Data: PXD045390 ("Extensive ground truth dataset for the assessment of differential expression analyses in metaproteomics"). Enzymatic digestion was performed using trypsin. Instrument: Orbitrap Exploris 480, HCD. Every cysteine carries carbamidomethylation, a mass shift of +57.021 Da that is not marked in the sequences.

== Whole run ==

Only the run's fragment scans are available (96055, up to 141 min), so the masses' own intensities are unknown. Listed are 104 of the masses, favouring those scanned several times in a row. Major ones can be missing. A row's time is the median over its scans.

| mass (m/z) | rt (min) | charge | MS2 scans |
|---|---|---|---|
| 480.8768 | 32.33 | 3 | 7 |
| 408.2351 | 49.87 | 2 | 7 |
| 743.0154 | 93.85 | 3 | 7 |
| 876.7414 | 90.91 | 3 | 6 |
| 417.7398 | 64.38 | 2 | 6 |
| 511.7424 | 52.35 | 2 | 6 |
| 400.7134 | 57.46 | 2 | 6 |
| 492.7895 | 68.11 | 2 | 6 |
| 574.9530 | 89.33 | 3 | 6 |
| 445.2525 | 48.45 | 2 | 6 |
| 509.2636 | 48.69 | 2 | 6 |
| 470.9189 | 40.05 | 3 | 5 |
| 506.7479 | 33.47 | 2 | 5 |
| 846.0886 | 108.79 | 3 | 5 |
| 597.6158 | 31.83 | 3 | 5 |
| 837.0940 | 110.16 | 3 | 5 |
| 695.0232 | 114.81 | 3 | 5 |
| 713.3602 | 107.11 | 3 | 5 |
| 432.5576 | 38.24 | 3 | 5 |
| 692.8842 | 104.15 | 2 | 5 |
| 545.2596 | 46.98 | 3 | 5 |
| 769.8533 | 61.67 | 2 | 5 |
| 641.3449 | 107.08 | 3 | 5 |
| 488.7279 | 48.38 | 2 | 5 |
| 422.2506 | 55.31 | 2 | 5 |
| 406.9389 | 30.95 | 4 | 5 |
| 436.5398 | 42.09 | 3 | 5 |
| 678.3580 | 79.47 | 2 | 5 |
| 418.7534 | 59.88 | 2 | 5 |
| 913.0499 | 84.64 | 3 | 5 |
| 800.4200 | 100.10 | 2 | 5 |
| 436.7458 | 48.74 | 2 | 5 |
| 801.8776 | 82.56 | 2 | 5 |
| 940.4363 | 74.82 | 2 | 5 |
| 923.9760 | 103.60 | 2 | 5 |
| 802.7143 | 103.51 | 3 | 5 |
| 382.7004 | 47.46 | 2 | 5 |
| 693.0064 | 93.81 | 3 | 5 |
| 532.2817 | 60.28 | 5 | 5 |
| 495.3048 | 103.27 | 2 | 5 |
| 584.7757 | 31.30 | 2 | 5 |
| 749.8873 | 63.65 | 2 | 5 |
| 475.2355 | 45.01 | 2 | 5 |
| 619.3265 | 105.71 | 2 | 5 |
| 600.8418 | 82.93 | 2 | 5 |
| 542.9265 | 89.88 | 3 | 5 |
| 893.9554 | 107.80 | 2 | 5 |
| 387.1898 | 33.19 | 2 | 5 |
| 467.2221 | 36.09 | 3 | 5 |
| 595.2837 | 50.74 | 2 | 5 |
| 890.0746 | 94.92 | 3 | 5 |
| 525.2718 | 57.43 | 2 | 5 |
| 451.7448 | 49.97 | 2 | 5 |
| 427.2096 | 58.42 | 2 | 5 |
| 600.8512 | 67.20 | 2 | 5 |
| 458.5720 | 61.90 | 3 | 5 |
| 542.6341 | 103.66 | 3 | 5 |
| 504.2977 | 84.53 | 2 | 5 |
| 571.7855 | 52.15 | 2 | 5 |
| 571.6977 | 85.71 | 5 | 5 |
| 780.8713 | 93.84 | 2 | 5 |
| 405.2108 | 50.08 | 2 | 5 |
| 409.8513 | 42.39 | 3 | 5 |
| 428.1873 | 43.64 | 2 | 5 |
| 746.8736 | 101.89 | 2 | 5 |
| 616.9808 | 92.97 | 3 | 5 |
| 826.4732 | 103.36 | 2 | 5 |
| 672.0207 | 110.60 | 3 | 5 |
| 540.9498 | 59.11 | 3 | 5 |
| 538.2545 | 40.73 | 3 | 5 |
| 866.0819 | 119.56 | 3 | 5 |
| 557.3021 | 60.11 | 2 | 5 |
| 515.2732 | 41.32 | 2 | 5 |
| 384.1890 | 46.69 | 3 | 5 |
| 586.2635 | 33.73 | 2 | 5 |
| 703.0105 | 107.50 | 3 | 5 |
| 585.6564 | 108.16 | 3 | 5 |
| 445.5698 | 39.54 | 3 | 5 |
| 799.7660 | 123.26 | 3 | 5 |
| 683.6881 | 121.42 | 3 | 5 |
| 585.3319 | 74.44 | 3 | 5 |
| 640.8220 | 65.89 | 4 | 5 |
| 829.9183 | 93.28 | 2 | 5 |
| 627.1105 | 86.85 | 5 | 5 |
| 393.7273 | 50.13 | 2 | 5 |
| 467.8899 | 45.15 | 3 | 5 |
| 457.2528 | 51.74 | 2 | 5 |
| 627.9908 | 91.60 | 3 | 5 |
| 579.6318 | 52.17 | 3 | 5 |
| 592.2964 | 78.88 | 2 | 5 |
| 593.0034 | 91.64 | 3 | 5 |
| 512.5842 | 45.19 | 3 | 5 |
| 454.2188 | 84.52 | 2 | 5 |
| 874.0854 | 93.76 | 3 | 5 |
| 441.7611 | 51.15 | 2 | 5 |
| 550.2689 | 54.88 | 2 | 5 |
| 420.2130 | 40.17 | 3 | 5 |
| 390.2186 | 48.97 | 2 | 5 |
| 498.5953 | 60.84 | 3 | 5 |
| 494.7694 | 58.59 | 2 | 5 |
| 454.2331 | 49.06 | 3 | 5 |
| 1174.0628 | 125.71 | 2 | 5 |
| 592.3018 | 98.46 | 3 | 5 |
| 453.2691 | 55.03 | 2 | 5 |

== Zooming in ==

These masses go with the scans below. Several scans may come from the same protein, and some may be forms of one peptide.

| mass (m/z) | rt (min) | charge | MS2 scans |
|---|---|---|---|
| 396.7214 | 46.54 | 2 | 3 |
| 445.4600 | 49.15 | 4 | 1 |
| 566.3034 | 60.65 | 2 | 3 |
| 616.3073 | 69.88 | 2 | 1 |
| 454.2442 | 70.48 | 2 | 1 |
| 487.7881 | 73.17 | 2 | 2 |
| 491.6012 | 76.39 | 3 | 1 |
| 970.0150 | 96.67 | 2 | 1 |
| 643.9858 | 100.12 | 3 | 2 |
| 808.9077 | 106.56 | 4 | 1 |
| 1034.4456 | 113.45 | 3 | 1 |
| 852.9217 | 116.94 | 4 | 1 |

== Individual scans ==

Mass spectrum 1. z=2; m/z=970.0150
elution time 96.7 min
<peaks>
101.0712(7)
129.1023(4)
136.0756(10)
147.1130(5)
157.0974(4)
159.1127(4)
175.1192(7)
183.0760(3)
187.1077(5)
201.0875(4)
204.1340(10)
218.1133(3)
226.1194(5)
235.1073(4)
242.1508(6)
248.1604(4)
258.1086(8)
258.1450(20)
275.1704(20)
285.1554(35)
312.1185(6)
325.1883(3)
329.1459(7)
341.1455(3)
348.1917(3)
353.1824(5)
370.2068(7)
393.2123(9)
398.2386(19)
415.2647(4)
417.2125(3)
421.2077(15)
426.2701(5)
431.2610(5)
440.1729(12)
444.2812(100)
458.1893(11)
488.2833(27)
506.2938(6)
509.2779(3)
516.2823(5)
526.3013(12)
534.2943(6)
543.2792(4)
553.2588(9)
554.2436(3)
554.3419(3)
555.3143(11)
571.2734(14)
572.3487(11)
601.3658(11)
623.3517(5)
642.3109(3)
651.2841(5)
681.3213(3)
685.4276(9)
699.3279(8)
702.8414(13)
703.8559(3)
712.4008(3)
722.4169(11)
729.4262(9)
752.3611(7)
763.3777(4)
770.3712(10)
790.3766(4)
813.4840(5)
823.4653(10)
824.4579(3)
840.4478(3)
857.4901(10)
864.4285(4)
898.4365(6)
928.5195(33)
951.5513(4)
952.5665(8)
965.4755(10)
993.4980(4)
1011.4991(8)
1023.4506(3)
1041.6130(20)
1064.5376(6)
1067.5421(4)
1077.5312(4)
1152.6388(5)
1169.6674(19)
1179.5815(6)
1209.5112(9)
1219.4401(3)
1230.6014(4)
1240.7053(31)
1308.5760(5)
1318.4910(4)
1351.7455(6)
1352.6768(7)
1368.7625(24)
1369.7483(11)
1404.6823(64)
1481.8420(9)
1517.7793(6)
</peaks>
Match: EAEQLQAQIAQQIGGVAGK [99%]
Protein: Motility protein (motB, Q1MLD6, Rhizobium johnstonii)
Fragment assignments:
y1: 147.1130
y2: 204.1340
y3: 275.1704
y5: 431.2610
y6: 488.2833
y7: 601.3658
y8: 729.4262
y9: 857.4901
y10: 928.5195
y11: 1041.6130
y12: 1169.6674
y13: 1240.7053
y14: 1368.7625
y15: 1481.8420
b2: 201.0875
b4: 458.1893
b5: 571.2734
b6: 699.3279
b7: 770.3712
b8: 898.4365
b9: 1011.4991
y1-H2O: 129.1023
y2-NH3: 187.1077
y3-NH3: 258.1450
y8-NH3: 712.4008
y9-NH3: 840.4478
y12-NH3: 1152.6388
y14-NH3: 1351.7455
b2-H2O: 183.0760
b3-H2O: 312.1185
b4-H2O: 440.1729
b5-H2O: 553.2588
b5-NH3: 554.2436
b6-H2O: 681.3213
b7-H2O: 752.3611
b9-H2O: 993.4980
b10-H2O: 1064.5376
a5: 543.2792
int. GV: 157.0974
int. QL: 242.1508
int. EQ: 258.1086
int. GGVA: 285.1554
int. AEQ: 329.1459
int. QLQ: 370.2068
Q immonium: 101.0712

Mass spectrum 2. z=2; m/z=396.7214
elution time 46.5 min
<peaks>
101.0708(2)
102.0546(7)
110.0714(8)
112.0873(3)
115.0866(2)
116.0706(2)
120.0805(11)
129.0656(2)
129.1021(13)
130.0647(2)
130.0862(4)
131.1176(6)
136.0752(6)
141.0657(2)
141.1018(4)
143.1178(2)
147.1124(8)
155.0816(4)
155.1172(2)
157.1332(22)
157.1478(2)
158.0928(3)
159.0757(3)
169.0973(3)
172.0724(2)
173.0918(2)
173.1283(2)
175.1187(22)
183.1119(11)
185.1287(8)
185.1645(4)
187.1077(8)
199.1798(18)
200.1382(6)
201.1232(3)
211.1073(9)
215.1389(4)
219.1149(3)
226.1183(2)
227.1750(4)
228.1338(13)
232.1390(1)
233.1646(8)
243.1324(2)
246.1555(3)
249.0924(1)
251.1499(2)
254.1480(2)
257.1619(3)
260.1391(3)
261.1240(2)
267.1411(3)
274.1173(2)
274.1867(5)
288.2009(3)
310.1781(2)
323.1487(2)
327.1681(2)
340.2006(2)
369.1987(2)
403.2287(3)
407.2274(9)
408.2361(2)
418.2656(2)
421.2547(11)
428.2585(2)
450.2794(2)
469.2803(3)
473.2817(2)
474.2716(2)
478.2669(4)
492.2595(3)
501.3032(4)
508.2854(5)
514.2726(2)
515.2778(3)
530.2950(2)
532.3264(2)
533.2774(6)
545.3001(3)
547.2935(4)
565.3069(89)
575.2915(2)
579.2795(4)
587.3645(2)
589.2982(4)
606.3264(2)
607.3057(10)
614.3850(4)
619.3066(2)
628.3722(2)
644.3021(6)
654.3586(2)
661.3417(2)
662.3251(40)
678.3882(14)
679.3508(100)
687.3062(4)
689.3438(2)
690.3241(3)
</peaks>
Match: INGSFVR [95%]
Protein: Iron-sulfur cluster assembly protein (sufD, Q1MG56, Rhizobium johnstonii)
Fragment assignments:
y1: 175.1187
y2: 274.1867
y3: 421.2547
y4: 508.2854
y5: 565.3069
y6: 679.3508
b2: 228.1338
y1-NH3: 158.0928
y5-H2O: 547.2935
y6-H2O: 661.3417
y6-NH3: 662.3251
b2-NH3: 211.1073
b3-H2O: 267.1411
a2: 200.1382
a3: 257.1619
int. NG: 172.0724
R-NH3 immonium: 112.0873
F immonium: 120.0805

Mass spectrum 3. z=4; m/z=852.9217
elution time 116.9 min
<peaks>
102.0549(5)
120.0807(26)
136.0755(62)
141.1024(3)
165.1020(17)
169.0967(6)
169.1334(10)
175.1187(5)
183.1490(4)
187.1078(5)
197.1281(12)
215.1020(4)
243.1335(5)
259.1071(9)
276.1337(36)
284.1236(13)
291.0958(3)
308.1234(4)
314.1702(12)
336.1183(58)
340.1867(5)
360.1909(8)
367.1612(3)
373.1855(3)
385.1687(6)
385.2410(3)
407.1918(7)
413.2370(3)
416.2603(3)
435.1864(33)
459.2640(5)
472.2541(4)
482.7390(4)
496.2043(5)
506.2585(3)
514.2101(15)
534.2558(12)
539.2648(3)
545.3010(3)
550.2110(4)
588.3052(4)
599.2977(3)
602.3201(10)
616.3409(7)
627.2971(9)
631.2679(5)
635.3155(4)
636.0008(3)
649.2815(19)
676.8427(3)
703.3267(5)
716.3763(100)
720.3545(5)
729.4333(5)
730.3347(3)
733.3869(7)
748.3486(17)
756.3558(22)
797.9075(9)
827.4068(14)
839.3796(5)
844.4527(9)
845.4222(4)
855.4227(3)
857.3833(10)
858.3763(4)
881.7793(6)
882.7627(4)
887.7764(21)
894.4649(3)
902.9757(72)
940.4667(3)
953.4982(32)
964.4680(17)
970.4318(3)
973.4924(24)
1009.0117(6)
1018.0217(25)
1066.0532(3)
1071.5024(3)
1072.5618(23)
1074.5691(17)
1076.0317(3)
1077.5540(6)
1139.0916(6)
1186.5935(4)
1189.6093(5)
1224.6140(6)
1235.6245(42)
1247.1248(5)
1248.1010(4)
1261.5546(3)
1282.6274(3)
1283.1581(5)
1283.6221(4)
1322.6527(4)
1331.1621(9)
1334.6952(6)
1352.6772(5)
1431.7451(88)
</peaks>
Match: DGYVVDVPADTELETPLEIQFIHAGGQTHTR [99%]
Protein: Iron-sulfur cluster assembly protein (sufD, Q1MG56, Rhizobium johnstonii)
Fragment assignments:
y1: 175.1187
y8: 827.4068
y9: 964.4680
y9²⁺: 482.7390
y10: 1077.5540
y11: 1224.6140
y12: 1352.6772
y12²⁺: 676.8427
y13²⁺: 733.3869
y14²⁺: 797.9075
y16²⁺: 902.9757
y16³⁺: 602.3201
y17²⁺: 953.4982
y17³⁺: 636.0008
y18²⁺: 1018.0217
y19²⁺: 1074.5691
y20²⁺: 1139.0916
y21²⁺: 1189.6093
y22²⁺: 1247.1248
y23²⁺: 1282.6274
y23³⁺: 855.4227
y24²⁺: 1331.1621
y24³⁺: 887.7764
b3: 336.1183
b4: 435.1864
b5: 534.2558
b6: 649.2815
b7: 748.3486
b12: 1261.5546
y16-NH3²⁺: 894.4649
y18-H2O²⁺: 1009.0117
y19-NH3²⁺: 1066.0532
y24-NH3²⁺: 1322.6527
b6-H2O: 631.2679
b7-H2O: 730.3347
a3: 308.1234
a4: 407.1918
a5: 506.2585
a7: 720.3545
int. PA-CO: 141.1024
int. PA: 169.0967
int. VP-CO: 169.1334
int. VD-CO: 187.1078
int. VP: 197.1281
int. VD: 215.1020
int. EL: 243.1335
int. QF: 276.1337
int. PAD: 284.1236
int. VVD: 314.1702
int. PLE: 340.1867
int. PADT: 385.1687
int. VVDV: 413.2370
int. PADTE: 514.2101
int. PADTEL: 627.2971
E immonium: 102.0549
F immonium: 120.0807
Y immonium: 136.0755

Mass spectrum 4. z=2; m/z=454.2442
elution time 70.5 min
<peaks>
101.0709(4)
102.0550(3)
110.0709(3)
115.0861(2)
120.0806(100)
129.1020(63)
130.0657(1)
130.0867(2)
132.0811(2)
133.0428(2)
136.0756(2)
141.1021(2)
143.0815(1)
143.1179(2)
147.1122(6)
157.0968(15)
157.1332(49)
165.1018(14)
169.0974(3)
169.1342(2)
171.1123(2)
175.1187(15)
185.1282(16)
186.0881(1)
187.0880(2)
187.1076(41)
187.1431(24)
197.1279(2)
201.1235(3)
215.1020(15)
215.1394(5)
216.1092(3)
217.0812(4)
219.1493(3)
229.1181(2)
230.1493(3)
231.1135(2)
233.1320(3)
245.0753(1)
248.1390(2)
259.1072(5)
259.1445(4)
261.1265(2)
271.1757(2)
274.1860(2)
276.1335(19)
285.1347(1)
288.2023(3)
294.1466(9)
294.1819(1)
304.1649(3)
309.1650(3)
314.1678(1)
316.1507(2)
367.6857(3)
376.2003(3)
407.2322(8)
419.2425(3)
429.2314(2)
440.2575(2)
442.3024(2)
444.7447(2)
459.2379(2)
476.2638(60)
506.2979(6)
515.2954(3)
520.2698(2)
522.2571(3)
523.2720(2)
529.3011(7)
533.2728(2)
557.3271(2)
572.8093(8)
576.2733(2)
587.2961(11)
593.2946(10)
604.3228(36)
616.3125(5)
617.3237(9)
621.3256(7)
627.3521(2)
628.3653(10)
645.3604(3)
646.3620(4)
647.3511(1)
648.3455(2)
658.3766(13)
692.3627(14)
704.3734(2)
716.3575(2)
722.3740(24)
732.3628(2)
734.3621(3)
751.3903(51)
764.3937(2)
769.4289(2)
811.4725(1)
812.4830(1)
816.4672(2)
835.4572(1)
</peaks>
Match: GVFQGMIR [99%]
Protein: Iron-sulfur cluster assembly protein (sufD, Q1MG56, Rhizobium johnstonii)
Fragment assignments:
y1: 175.1187
y2: 288.2023
y3: 419.2425
y4: 476.2638
y5: 604.3228
y6: 751.3903
y6²⁺: 376.2003
b2: 157.0968
b3: 304.1649
y2-NH3: 271.1757
y4-NH3: 459.2379
y5-NH3: 587.2961
y6-NH3: 734.3621
y6-NH3²⁺: 367.6857
a2: 129.1020
int. QG: 186.0881
int. FQ-CO: 248.1390
int. FQ: 276.1335
Q immonium: 101.0709
F immonium: 120.0806
Probable second peptide in the scan: DVVADLM[Oxidation]K (2+, m/z 453.73): y1 147.1122, b2 215.1020, y2 294.1466, b3 314.1678, y3 407.2322, y4 522.2571, y5 593.2946, y6 692.3627

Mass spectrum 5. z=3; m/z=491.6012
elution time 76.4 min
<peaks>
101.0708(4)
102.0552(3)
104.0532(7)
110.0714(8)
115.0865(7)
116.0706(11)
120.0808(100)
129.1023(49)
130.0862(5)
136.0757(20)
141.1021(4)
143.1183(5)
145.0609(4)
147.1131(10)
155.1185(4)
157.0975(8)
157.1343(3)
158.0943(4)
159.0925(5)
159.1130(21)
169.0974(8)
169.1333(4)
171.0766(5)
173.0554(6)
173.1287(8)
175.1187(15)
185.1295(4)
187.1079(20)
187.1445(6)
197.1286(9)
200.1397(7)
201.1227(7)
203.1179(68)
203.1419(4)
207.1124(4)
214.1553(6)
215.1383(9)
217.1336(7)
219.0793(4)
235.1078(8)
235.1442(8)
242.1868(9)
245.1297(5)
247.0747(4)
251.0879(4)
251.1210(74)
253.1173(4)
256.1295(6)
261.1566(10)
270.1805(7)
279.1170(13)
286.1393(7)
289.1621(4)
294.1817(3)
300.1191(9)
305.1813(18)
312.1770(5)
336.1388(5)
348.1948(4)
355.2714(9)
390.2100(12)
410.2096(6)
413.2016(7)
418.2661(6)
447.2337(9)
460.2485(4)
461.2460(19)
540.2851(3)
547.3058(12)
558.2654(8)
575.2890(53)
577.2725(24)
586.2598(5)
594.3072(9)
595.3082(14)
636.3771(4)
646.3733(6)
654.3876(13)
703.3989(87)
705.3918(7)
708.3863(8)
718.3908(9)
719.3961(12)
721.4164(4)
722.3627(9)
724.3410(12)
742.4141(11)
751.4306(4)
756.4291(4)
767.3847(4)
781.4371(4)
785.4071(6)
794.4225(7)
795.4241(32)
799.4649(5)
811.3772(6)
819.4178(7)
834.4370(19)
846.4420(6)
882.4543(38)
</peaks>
Match: LKLPSDPFNATNR [99%]
Protein: Motility protein (motB, Q1MLD6, Rhizobium johnstonii)
Fragment assignments:
y1: 175.1187
y2: 289.1621
y3: 390.2100
y4: 461.2460
y5: 575.2890
y6: 722.3627
y7: 819.4178
y7²⁺: 410.2096
b2: 242.1868
b3: 355.2714
b5²⁺: 270.1805
b6: 654.3876
b7: 751.4306
y1-NH3: 158.0943
y5-NH3: 558.2654
b3-H2O²⁺: 169.1333
b6-H2O: 636.3771
int. PSD: 300.1191
int. LPSD: 413.2016
F immonium: 120.0808

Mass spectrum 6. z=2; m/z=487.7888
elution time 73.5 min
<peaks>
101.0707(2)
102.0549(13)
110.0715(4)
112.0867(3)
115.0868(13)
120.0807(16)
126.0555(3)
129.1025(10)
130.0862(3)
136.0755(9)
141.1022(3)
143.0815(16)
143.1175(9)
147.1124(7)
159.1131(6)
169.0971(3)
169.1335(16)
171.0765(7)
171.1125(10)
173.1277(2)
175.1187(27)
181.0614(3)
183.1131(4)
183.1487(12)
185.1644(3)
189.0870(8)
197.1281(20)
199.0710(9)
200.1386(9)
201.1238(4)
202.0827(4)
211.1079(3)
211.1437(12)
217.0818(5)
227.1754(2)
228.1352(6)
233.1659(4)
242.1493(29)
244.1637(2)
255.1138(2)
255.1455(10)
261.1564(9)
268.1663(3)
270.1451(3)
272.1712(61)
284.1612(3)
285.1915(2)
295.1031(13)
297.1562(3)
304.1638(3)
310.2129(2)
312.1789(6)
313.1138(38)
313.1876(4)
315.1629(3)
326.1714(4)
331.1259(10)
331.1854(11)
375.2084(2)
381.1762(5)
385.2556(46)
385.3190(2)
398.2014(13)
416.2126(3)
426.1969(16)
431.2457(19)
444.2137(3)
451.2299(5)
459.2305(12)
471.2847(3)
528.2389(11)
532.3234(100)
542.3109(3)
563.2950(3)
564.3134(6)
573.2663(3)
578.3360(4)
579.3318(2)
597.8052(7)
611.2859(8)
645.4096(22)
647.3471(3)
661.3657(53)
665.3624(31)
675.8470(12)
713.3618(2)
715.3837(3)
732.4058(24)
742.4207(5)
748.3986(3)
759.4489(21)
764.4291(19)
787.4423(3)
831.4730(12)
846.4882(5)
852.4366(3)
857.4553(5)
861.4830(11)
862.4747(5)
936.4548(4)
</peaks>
Match: LPVSFGAGVK [90%]
Protein: Iron-sulfur cluster assembly protein (sufD, Q1MG56, Rhizobium johnstonii)
Fragment assignments:
y1: 147.1124
y6: 578.3360
y7: 665.3624
y8: 764.4291
y9: 861.4830
y9²⁺: 431.2457
b2: 211.1437
b3: 310.2129
y1-H2O: 129.1025
y1-NH3: 130.0862
y3-H2O: 285.1915
y7-H2O: 647.3471
a2: 183.1487
F immonium: 120.0807
Probable second peptide in the scan: AAVAPLFER (2+, m/z 487.28): b2 143.0815, y1 175.1187, b3 242.1493, y2 304.1638, b4 313.1876, y3 451.2299, y4 564.3134, y5 661.3657, y6 732.4058, y7 831.4730

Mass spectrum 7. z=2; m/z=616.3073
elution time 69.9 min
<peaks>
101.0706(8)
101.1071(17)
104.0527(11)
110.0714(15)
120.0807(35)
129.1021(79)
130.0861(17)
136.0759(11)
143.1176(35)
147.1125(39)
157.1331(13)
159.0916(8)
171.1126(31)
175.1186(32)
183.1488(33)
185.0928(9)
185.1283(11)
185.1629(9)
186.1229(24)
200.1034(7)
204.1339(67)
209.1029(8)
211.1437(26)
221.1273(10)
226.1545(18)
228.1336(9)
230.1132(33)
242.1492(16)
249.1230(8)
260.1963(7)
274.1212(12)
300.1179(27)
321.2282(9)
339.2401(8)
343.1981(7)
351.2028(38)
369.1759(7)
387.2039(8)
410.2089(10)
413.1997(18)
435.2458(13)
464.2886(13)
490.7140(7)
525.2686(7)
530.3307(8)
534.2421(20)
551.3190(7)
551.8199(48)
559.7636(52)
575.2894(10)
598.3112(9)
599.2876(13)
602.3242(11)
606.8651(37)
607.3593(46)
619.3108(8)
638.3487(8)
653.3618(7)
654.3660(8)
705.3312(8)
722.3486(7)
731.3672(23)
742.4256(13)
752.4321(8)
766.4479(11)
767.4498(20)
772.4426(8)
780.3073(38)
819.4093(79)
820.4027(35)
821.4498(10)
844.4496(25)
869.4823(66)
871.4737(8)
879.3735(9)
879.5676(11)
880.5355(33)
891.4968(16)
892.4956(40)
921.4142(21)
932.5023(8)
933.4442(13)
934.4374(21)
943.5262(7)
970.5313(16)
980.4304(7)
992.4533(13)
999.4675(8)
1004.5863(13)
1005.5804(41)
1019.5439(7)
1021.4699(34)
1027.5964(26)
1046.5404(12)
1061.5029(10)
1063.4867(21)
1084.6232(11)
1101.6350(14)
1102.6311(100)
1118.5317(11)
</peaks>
Against scan 5, this peptide measures about 241.18 Da lighter. Shared peaks include that scan's y1, y5, y7 and y7²⁺. Shifted by that mass: that scan's b6 to 413.1997 (b4 here).
Match: LPSDPFNATNR [99%]
Protein: Motility protein (motB, Q1MLD6, Rhizobium johnstonii)
Fragment assignments:
y1: 175.1186
y5: 575.2894
y7: 819.4093
y7²⁺: 410.2089
y8: 934.4374
y9: 1021.4699
y10²⁺: 559.7636
b2: 211.1437
b4: 413.1997
y6-NH3: 705.3312
a2: 183.1488
F immonium: 120.0807
Probable second peptide in the scan: KPLANEILFGK (2+, m/z 615.37): y1 147.1125, y2 204.1339, b2 226.1545, b3 339.2401, y3 351.2028, y4 464.2886, b6 653.3618, b7 766.4479, y8 891.4968, y10 1101.6350

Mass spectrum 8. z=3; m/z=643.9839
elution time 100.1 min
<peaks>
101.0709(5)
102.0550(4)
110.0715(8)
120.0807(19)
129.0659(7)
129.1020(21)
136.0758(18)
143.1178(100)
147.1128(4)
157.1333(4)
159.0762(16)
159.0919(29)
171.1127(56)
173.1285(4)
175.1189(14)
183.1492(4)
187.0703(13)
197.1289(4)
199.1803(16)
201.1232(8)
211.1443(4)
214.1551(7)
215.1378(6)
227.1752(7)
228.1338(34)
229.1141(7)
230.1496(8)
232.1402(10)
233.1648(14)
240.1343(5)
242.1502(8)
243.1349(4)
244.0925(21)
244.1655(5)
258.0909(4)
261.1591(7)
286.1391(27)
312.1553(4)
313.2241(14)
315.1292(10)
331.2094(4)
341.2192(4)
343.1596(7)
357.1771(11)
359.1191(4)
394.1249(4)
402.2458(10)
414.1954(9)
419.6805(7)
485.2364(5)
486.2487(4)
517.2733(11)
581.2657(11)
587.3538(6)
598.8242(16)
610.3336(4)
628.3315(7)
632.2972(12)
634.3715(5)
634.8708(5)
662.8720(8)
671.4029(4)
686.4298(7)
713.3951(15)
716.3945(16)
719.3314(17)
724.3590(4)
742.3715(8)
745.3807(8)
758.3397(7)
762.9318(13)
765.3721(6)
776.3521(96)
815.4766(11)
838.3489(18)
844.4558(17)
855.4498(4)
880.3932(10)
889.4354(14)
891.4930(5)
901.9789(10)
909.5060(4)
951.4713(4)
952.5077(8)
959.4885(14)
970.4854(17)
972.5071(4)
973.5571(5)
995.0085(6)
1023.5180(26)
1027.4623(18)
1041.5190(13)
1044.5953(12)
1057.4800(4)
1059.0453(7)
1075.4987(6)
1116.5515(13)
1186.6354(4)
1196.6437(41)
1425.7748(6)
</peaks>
Match: LLDGSAAGGLDALGSDDAVGR [90%]
Protein: Iron-sulfur cluster assembly protein (sufD, Q1MG56, Rhizobium johnstonii)
Fragment assignments:
y1: 175.1189
y2: 232.1402
y3: 331.2094
y4: 402.2458
y5: 517.2733
y6: 632.2972
y7: 719.3314
y8: 776.3521
y9: 889.4354
y11: 1075.4987
b2: 227.1752
b7: 628.3315
b9: 742.3715
b10: 855.4498
b11: 970.4854
b12: 1041.5190
y8-H2O: 758.3397
y11-H2O: 1057.4800
b9-H2O: 724.3590
b12-H2O: 1023.5180
a2: 199.1803
int. GGL: 228.1338
int. ALG: 242.1502
int. LDG: 286.1391
int. GGLD: 343.1596
int. GLDA: 357.1771

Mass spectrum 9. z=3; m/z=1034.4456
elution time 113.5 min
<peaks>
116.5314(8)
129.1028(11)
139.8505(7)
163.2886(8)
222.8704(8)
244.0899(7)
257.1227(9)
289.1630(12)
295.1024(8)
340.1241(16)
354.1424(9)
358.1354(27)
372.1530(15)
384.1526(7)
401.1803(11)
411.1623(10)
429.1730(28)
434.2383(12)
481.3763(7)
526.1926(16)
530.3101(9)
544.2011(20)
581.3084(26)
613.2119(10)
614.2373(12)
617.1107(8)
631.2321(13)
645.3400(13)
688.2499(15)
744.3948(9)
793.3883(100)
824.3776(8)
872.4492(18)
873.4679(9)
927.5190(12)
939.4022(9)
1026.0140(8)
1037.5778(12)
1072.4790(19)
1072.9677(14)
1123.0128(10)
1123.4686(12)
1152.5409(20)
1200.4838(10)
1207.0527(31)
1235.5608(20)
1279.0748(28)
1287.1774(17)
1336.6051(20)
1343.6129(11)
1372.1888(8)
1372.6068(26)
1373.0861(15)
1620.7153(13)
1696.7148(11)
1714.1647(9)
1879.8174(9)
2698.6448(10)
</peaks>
Match: GDGGAADSGPATGADGGEAYRDPFDPDFWTK picked at isotope +1 [90%]
Protein: Motility protein (motB, Q1MLD6, Rhizobium johnstonii)
Fragment assignments:
y3: 434.2383
y4: 581.3084
y6: 793.3883
y9: 1152.5409
y19²⁺: 1072.4790
y20²⁺: 1123.0128
y22²⁺: 1207.0527
y23²⁺: 1235.5608
y24²⁺: 1279.0748
y25²⁺: 1336.6051
b5: 358.1354
b6: 429.1730
b7: 544.2011
b8: 631.2321
b9: 688.2499
b15: 1200.4838
y1-H2O: 129.1028
b5-H2O: 340.1241
b6-H2O: 411.1623
b7-H2O: 526.1926
b8-H2O: 613.2119
a6: 401.1803

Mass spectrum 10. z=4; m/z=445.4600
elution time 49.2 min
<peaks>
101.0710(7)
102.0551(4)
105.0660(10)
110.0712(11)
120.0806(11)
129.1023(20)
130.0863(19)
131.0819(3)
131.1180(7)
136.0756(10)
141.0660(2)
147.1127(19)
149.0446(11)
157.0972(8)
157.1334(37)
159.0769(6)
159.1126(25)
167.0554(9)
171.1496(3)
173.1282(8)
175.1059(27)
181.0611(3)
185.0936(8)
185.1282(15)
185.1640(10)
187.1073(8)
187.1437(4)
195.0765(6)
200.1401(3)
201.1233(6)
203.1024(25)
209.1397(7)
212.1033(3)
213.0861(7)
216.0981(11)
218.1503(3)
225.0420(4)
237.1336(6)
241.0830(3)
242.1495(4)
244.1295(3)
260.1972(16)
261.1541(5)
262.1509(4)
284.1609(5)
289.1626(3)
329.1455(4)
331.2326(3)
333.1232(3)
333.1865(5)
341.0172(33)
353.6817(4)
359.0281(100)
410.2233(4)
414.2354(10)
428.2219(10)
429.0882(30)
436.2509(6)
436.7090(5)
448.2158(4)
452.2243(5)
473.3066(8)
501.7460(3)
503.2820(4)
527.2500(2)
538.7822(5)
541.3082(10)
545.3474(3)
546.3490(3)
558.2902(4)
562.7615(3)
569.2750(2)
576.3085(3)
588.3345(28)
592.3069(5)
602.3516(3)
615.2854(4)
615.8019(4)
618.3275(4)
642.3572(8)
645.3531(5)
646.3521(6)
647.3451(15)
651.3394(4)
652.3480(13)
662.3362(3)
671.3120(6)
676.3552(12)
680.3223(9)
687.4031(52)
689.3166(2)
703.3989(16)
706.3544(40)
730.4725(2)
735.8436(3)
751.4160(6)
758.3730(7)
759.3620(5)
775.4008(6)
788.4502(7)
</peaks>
Match: unknown
Some peaks fit a peptide that may have been co-isolated: TTVDAAALK (2+, m/z 445.25): y1 147.1127, b2 203.1024, y2 260.1972, y3 331.2326, y5 473.3066, y6 588.3345, y7 687.4031, y8 788.4502

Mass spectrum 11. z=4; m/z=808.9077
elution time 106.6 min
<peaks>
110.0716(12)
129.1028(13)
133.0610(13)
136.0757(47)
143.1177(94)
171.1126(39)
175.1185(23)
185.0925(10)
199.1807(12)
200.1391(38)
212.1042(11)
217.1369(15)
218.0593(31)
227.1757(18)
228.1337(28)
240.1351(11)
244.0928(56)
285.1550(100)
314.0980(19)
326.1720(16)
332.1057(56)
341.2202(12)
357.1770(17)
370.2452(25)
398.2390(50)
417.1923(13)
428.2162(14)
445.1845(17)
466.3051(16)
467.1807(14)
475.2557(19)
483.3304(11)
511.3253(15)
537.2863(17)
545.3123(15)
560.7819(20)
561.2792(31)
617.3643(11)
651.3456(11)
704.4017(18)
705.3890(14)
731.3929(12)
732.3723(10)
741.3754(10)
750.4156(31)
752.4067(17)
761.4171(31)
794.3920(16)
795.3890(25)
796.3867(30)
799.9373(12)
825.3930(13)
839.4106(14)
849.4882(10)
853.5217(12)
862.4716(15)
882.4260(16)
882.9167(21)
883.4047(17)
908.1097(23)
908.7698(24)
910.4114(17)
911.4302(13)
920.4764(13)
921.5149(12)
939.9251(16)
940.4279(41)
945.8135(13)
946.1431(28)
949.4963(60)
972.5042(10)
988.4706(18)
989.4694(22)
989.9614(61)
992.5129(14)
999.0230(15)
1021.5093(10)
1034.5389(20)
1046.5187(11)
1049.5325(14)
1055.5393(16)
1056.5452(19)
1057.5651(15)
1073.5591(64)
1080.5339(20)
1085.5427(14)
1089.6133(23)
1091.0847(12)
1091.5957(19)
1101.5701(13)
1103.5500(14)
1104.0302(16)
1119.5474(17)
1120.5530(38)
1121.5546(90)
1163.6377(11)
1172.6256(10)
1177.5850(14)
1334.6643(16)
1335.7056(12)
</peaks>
Match: GINLLGAESHTDVTMVLGHDVPNTGSTEVIR [90%]
Protein: Iron-sulfur cluster assembly protein (sufD, Q1MG56, Rhizobium johnstonii)
Fragment assignments:
y1: 175.1185
y5: 617.3643
y6: 704.4017
y7: 761.4171
y8: 862.4716
y10: 1073.5591
y10²⁺: 537.2863
y11: 1172.6256
y14²⁺: 741.3754
y26³⁺: 908.1097
y27³⁺: 945.8135
y29³⁺: 1021.5093
b2: 171.1126
b3: 285.1550
b4: 398.2390
b5: 511.3253
b10: 992.5129
b21²⁺: 1080.5339
y3-NH3: 370.2452
y10-H2O: 1055.5393
y10-NH3: 1056.5452
y14-H2O²⁺: 732.3723
b8-H2O: 750.4156
b22-NH3²⁺: 1120.5530
b23-NH3²⁺: 1177.5850
a2: 143.1177
a5: 483.3304
int. INL: 341.2202
H immonium: 110.0716
y27³⁺+i: 946.1431

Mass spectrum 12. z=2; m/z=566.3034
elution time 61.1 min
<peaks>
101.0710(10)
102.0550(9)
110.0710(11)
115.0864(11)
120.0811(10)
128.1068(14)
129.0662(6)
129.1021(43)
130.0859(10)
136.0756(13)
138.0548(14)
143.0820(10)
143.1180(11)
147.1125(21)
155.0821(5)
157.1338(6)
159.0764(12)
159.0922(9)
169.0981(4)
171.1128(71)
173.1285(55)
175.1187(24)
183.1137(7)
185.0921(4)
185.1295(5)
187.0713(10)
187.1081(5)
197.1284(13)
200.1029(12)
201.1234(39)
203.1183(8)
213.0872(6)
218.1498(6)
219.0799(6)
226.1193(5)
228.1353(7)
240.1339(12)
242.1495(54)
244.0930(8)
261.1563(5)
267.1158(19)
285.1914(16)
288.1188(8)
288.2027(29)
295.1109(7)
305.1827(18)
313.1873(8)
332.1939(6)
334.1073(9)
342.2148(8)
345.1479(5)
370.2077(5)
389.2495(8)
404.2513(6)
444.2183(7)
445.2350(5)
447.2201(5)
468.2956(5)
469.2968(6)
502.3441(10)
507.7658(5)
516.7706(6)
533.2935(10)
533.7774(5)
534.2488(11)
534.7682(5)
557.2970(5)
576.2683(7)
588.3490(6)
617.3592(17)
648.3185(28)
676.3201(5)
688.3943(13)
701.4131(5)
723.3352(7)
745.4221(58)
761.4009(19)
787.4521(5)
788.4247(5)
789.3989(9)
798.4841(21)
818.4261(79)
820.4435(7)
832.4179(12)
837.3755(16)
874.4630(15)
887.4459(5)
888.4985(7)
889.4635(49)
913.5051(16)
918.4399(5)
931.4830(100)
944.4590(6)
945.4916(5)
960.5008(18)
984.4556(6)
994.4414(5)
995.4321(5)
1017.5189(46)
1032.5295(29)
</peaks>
Match: VTGEGADLTLR [99%]
Protein: Iron-sulfur cluster assembly protein (sufD, Q1MG56, Rhizobium johnstonii)
Fragment assignments:
y1: 175.1187
y2: 288.2027
y3: 389.2495
y5: 617.3592
y6: 688.3943
y7: 745.4221
y8: 874.4630
y9: 931.4830
y10: 1032.5295
y10²⁺: 516.7706
b2: 201.1234
y10-H2O²⁺: 507.7658
b2-H2O: 183.1137
b3-H2O: 240.1339
a2: 173.1285
precursor-H2O²⁺: 557.2970
int. GEG: 244.0930
int. TGE: 288.1188
E immonium: 102.0550
Probable second peptide in the scan: LGAAGLDEVSAK (2+, m/z 565.81): y1 147.1125, b2 171.1128, y2 218.1498, b3 242.1495, y3 305.1827, b4 313.1873, b5 370.2077, y4 404.2513, y5 533.2935, y6 648.3185, y7 761.4009, y8 818.4261, y9 889.4635, y10 960.5008, y11 1017.5189

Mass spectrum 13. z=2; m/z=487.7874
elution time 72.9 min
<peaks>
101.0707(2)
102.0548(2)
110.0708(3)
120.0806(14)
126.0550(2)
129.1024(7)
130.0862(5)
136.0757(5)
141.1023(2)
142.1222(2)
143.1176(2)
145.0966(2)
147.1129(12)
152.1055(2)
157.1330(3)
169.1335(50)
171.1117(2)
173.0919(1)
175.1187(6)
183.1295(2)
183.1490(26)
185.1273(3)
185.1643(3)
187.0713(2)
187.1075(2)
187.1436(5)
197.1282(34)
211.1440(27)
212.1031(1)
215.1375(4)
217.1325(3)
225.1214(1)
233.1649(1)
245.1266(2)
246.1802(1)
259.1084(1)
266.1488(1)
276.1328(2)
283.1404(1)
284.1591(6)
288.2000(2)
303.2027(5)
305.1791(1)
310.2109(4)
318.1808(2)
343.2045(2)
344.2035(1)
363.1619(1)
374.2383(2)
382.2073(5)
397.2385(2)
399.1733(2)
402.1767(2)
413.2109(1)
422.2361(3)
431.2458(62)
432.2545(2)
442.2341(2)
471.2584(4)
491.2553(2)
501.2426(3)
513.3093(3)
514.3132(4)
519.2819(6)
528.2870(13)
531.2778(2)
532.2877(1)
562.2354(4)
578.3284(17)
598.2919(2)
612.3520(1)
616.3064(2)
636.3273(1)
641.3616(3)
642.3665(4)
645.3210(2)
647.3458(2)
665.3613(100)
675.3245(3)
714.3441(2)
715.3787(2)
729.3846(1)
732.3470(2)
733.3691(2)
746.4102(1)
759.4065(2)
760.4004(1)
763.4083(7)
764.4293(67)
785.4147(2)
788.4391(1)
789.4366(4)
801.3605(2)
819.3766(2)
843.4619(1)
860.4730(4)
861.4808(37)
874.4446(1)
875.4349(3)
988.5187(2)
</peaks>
Same precursor as scan 6. Shared peaks include that scan's b2, b3, y1, y6, y7, y8, y9 and y9²⁺.
Match: LPVSFGAGVK [99%]
Protein: Iron-sulfur cluster assembly protein (sufD, Q1MG56, Rhizobium johnstonii)
Fragment assignments:
y1: 147.1129
y2: 246.1802
y3: 303.2027
y4: 374.2383
y6: 578.3284
y7: 665.3613
y8: 764.4293
y9: 861.4808
y9²⁺: 431.2458
b2: 211.1440
b3: 310.2109
b4: 397.2385
b8: 729.3846
y1-H2O: 129.1024
y1-NH3: 130.0862
y7-H2O: 647.3458
y8-H2O: 746.4102
y9-H2O: 843.4619
y9-H2O²⁺: 422.2361
a2: 183.1490
int. PV-CO: 169.1335
int. VS: 187.1075
int. PV: 197.1282
int. PVS-H2O: 266.1488
int. FGA: 276.1328
int. PVS: 284.1591
F immonium: 120.0806
Probable second peptide in the scan: HGGFYLGSIGGPAAR (3+, m/z 487.25): y1 175.1187, b4 399.1733, y6 528.2870, b5 562.2354, b6 675.3245, b7 732.3470, b8 819.3766

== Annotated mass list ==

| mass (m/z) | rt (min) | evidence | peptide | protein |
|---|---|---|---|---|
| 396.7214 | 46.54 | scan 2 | INGSFVR | sufD |
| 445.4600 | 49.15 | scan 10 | not assigned | - |
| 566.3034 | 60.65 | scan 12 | VTGEGADLTLR | sufD |
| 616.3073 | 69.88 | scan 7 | LPSDPFNATNR | motB |
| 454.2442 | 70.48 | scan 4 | GVFQGMIR | sufD |
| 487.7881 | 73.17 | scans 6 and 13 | LPVSFGAGVK | sufD |
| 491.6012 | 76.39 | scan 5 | LKLPSDPFNATNR | motB |
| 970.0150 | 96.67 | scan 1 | EAEQLQAQIAQQIGGVAGK | motB |
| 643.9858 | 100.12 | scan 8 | LLDGSAAGGLDALGSDDAVGR | sufD |
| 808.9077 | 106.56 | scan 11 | GINLLGAESHTDVTMVLGHDVPNTGSTEVIR | sufD |
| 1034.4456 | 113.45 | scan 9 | GDGGAADSGPATGADGGEAYRDPFDPDFWTK picked at isotope +1 | motB |
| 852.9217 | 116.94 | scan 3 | DGYVVDVPADTELETPLEIQFIHAGGQTHTR | sufD |

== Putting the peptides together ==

- Scans 1, 5, 7 and 9: 4 peptides of Motility protein (motB, Q1MLD6, Rhizobium johnstonii). These scans cover residues 159-189, 292-310 and 420-432 of its 443 residues.
- Scans 2, 3, 4, 6, 8, 11, 12 and 13: 7 peptides of Iron-sulfur cluster assembly protein (sufD, Q1MG56, Rhizobium johnstonii). These scans cover residues 134-202, 281-322 and 331-338 of its 442 residues.